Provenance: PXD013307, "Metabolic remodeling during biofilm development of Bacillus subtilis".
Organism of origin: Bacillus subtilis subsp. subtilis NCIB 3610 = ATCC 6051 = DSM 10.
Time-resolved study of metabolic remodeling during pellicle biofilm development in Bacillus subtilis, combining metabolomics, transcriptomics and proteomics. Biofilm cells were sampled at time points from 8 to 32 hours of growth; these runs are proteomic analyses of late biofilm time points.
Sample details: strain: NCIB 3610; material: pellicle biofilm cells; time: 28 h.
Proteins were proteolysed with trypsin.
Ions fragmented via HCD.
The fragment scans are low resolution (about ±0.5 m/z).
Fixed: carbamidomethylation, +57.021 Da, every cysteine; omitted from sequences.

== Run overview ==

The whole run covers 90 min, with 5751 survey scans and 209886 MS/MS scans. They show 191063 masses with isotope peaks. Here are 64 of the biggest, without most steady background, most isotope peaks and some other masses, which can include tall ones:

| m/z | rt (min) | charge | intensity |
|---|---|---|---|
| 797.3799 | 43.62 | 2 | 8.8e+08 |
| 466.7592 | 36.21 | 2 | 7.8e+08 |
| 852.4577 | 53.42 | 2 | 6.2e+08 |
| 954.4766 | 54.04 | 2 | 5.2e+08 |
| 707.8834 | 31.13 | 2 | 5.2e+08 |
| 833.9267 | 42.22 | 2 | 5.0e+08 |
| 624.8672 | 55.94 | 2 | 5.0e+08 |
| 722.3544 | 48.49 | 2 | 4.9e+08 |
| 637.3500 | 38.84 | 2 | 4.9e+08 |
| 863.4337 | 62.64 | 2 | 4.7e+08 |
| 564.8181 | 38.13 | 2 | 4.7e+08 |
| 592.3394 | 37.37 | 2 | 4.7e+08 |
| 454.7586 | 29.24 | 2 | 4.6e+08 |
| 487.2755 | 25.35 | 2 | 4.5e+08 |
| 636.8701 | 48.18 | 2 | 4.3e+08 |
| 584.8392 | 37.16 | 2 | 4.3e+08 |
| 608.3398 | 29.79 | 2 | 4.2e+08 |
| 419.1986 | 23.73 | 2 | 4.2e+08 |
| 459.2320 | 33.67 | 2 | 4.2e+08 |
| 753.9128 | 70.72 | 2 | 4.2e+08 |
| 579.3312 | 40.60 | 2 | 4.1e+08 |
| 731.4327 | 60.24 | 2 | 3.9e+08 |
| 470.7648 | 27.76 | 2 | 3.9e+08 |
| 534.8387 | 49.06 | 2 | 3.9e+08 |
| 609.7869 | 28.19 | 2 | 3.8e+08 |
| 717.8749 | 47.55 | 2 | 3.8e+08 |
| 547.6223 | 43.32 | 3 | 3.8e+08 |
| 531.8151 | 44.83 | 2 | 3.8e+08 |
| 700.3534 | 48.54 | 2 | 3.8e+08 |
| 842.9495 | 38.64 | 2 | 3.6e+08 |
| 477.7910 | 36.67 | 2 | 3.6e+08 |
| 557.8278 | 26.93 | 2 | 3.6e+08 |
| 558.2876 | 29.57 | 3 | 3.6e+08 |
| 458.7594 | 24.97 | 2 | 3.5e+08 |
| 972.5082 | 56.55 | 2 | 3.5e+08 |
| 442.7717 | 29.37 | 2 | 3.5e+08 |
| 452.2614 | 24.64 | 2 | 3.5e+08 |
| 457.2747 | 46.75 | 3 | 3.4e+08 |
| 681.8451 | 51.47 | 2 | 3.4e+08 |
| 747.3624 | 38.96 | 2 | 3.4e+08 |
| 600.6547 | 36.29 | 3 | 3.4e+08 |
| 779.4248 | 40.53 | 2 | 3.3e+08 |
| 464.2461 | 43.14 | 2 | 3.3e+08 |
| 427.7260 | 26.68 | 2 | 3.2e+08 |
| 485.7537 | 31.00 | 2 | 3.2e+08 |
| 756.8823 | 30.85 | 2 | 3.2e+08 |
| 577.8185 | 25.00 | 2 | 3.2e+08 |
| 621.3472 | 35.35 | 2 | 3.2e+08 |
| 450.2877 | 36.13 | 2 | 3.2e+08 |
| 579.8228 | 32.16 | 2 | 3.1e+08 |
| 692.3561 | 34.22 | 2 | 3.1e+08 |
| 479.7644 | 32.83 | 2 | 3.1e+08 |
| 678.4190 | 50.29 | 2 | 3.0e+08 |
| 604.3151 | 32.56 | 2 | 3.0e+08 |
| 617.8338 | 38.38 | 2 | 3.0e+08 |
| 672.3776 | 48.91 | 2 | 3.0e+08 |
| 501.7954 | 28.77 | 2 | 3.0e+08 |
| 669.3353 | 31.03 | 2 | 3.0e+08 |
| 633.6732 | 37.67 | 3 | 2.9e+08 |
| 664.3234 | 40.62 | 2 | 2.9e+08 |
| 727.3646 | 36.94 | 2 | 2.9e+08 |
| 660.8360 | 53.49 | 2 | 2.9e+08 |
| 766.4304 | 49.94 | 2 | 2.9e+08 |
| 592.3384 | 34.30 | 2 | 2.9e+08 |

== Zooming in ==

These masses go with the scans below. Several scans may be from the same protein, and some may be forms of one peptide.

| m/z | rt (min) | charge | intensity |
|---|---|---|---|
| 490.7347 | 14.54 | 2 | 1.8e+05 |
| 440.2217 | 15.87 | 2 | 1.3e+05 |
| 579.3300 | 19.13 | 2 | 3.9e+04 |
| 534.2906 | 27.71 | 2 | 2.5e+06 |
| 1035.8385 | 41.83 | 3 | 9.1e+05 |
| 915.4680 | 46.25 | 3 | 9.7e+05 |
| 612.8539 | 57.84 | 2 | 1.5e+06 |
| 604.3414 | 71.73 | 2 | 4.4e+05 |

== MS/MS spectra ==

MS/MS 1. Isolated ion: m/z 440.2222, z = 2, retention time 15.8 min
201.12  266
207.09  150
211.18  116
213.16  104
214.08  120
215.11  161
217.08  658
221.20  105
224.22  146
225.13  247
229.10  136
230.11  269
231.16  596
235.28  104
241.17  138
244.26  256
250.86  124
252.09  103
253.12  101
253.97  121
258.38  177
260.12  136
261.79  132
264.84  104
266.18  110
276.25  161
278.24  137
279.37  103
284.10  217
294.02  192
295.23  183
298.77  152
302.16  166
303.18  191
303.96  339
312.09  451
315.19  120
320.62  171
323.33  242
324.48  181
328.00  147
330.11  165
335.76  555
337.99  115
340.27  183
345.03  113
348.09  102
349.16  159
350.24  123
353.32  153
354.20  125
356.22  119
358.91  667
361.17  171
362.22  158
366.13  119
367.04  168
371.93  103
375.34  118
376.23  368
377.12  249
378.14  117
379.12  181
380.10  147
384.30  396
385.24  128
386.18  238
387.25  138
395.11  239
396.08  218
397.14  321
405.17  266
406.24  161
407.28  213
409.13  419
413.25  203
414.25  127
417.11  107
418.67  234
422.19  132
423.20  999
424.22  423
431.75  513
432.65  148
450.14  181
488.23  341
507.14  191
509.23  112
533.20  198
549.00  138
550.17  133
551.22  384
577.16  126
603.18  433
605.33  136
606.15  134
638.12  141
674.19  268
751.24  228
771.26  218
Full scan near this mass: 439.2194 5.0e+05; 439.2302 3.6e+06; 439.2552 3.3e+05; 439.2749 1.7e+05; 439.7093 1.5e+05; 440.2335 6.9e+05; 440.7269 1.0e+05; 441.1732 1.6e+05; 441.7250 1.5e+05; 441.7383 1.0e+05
Assignments: -
Best hit: none found

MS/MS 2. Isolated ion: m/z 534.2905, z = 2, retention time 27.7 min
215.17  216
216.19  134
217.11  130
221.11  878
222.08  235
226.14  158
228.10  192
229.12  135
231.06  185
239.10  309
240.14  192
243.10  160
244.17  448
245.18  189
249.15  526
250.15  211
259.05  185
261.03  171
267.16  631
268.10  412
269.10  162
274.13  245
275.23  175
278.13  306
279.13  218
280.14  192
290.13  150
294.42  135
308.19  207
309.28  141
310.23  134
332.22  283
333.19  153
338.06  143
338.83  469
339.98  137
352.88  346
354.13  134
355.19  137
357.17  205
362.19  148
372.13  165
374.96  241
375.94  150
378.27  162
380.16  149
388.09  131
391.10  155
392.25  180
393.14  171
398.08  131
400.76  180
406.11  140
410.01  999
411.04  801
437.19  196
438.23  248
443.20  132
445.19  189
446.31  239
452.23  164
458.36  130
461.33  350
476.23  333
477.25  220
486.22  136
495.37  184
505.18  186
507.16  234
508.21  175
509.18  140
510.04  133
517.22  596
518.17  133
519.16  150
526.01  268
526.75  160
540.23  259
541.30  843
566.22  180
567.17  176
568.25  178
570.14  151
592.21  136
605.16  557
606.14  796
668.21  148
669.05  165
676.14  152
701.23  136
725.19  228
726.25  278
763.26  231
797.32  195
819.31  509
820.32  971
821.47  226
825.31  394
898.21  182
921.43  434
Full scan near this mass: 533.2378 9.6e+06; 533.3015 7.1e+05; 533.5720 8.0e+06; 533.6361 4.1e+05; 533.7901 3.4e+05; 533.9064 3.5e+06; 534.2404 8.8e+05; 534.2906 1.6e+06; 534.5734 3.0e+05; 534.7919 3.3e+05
Assignments: -
Best hit: unknown

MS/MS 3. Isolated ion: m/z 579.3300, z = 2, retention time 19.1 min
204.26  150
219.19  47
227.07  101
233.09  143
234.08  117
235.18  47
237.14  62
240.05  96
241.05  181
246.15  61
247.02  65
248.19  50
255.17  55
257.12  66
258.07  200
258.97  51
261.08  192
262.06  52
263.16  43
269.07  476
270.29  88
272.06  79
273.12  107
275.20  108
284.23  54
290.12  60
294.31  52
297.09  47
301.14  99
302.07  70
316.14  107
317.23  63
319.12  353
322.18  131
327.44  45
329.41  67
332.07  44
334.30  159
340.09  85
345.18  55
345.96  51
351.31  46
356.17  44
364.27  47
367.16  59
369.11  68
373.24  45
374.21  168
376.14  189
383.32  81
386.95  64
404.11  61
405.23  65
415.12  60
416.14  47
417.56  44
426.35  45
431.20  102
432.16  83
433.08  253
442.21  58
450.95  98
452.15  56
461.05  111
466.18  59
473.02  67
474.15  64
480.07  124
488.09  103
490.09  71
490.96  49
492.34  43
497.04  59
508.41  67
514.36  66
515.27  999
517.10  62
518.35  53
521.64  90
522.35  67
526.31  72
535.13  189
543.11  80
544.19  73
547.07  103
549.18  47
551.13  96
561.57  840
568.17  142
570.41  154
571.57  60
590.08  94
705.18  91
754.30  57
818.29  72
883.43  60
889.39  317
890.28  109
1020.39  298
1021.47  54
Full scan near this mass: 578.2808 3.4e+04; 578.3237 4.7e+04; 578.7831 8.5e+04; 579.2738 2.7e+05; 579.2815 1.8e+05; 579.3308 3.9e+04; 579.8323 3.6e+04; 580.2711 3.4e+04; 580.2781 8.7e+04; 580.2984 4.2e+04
Assignments: -
Best hit: not identified

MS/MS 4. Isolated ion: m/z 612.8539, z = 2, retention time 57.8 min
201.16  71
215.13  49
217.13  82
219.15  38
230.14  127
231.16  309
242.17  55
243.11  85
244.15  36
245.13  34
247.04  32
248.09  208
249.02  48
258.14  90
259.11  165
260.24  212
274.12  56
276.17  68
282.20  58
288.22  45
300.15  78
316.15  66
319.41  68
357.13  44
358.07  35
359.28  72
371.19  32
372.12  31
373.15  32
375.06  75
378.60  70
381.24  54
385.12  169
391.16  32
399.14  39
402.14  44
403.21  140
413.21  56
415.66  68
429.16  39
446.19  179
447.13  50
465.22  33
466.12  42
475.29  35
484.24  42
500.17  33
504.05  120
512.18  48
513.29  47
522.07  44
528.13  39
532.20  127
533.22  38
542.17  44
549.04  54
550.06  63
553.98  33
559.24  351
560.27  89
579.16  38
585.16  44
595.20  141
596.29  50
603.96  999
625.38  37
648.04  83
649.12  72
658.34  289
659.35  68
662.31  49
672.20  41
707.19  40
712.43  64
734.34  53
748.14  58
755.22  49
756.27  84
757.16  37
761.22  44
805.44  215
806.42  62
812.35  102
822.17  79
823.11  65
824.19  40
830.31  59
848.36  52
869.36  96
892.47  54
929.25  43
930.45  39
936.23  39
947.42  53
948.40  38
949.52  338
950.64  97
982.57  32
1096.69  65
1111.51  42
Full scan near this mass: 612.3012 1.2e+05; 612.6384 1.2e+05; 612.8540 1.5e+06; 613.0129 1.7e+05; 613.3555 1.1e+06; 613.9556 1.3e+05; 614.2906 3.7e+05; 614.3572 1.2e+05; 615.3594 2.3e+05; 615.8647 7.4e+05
Assignments:
y2: 260.24
y3: 359.28
y4: 446.19
y5: 559.24
y6: 658.34
y7: 805.44
y8: 892.47
y9: 949.52
y2-NH3: 243.11
y4-NH3: 429.16
b2-H2O: 258.14
b2-NH3: 259.11
b3-NH3: 316.15
b4-H2O: 402.14
b7-H2O: 761.22
b8-H2O: 848.36
b9-H2O: 947.42
a2: 248.09
y7^2 or b4-NH3: 403.21
precursor-H2O^2: 603.96
y4 isotope: 447.13
y5 isotope: 560.27
y6 isotope: 659.35
y7 isotope: 806.42
y9 isotope: 950.64
Best hit: QFGSFVLSVLK (prob. 99%)

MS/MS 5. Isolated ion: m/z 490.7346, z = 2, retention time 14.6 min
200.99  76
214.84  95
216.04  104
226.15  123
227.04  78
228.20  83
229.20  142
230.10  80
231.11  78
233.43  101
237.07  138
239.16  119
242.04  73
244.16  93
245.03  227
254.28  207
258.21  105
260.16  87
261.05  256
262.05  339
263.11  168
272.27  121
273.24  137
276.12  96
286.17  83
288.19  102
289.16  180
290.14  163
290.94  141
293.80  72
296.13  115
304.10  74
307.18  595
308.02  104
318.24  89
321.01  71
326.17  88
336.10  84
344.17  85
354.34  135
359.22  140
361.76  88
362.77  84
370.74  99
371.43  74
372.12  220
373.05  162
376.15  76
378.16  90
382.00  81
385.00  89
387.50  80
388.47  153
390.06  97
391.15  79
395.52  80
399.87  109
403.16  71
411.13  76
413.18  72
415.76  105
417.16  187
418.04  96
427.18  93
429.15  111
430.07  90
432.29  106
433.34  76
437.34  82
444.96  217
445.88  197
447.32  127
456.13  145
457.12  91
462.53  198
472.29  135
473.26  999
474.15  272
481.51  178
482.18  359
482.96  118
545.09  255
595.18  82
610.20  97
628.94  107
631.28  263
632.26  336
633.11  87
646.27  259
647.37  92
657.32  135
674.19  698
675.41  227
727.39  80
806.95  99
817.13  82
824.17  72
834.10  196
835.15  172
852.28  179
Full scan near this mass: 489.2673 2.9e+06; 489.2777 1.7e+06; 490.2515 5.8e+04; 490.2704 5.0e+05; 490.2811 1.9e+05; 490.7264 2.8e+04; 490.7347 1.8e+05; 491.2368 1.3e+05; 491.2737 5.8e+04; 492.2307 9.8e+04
Assignments:
y2: 307.18
y6: 824.17
b3: 417.16
b4: 545.09
b5: 674.19
b2-NH3: 237.07
a2: 226.15
Best hit: RPYQECK (prob. 95%)

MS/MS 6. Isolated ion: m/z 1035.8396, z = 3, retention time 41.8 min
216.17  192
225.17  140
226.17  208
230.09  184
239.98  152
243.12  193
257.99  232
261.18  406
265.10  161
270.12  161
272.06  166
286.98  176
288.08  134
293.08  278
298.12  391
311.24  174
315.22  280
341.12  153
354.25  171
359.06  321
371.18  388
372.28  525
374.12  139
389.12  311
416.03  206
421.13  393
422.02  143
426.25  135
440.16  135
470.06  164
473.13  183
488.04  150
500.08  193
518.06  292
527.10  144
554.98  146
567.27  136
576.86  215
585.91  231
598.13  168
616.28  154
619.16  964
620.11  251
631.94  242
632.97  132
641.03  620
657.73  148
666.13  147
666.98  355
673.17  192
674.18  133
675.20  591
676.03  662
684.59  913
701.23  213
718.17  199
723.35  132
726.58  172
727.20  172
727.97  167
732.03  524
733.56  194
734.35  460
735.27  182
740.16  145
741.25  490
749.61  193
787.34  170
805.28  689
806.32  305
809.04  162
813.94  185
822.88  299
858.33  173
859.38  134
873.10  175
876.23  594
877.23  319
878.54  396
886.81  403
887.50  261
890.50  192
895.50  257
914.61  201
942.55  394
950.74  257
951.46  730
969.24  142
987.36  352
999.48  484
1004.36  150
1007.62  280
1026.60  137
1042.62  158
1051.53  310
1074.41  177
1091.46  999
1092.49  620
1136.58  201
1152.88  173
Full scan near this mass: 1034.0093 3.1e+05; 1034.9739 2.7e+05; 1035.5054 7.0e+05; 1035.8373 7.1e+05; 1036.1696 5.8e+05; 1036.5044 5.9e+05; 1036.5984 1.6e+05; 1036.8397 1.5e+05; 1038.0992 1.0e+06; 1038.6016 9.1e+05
Assignments: -
Best hit: unassigned

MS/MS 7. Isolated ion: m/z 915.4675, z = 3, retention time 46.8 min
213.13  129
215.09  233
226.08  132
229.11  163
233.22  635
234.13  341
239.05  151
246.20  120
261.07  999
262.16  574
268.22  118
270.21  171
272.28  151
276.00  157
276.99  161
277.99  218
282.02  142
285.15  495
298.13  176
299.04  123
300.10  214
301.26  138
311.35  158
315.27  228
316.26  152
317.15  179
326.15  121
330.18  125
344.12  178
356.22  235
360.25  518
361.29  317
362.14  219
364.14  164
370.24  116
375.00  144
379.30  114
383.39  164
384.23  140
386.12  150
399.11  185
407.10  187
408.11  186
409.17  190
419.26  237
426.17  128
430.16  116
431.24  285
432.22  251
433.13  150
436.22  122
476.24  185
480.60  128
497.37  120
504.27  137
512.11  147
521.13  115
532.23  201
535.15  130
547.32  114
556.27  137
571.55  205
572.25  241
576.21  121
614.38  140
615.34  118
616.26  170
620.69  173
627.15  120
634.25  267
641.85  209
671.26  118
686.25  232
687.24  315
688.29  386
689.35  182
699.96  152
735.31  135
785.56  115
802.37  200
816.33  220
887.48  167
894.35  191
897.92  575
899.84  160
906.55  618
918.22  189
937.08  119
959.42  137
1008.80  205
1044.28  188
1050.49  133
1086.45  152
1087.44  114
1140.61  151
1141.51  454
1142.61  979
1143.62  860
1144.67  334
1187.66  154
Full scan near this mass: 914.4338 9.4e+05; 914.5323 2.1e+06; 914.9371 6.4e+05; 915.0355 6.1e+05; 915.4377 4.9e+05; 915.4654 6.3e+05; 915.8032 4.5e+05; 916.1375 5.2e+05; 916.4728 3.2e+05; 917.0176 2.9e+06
Assignments: -
Best hit: unassigned

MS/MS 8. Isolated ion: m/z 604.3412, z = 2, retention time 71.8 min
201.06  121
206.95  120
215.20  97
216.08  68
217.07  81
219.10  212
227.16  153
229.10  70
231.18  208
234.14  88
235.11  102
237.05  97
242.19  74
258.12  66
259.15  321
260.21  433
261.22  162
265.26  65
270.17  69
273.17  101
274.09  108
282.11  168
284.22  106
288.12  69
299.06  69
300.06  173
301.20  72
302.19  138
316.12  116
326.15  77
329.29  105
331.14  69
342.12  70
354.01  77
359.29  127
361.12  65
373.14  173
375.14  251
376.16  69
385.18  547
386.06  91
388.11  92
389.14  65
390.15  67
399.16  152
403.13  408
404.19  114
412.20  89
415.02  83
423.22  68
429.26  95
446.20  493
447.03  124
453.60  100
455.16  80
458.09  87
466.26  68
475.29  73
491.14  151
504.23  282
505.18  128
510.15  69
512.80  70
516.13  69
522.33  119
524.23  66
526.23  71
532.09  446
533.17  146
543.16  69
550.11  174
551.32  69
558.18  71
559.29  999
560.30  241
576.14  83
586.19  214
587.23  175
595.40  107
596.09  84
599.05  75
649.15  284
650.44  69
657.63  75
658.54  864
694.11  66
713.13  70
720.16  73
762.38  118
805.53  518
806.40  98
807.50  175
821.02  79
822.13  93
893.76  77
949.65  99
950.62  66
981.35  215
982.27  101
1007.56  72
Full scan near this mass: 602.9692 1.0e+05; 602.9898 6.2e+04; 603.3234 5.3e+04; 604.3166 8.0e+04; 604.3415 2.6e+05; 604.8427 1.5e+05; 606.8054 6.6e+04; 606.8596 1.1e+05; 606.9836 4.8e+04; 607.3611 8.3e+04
Against scan 4, this peptide measures about 17.03 Da lighter. The peaks in common include that scan's y2, y3, y4, y5, y6, y7 and y9.
Assignments:
y2: 260.21
y3: 359.29
y4: 446.20
y5: 559.29
y6: 658.54
y7: 805.53
y9: 949.65
b2: 259.15
b3: 316.12
b4: 403.13
b5: 550.11
b6: 649.15
b7: 762.38
y3-NH3: 342.12
y4-NH3: 429.26
b3-NH3: 299.06
b4-H2O: 385.18
b5-H2O: 532.09
a2: 231.18
a3: 288.12
a4: 375.14
precursor-H2O^2: 595.40
b4 isotope: 404.19
y4 isotope: 447.03
y5 isotope: 560.30
y7 isotope: 806.40
y9 isotope: 950.62
Best hit: (pyro)-QFGSFVLSVLK (prob. 99%)

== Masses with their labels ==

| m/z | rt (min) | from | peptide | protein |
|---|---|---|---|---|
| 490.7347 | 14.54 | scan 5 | RPYQECK | yvbI |
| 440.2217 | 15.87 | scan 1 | unassigned | - |
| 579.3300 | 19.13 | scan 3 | unassigned | - |
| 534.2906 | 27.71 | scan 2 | unassigned | - |
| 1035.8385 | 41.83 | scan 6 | unassigned | - |
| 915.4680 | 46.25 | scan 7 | unassigned | - |
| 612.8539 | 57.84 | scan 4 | QFGSFVLSVLK | yvbI |
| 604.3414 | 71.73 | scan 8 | (pyro)-QFGSFVLSVLK | yvbI |

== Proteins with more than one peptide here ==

- Scans 4, 5 and 8: 2 peptides of Uncharacterized protein YvbI (yvbI, O32246). These scans cover residues 45-62 of its 232 residues.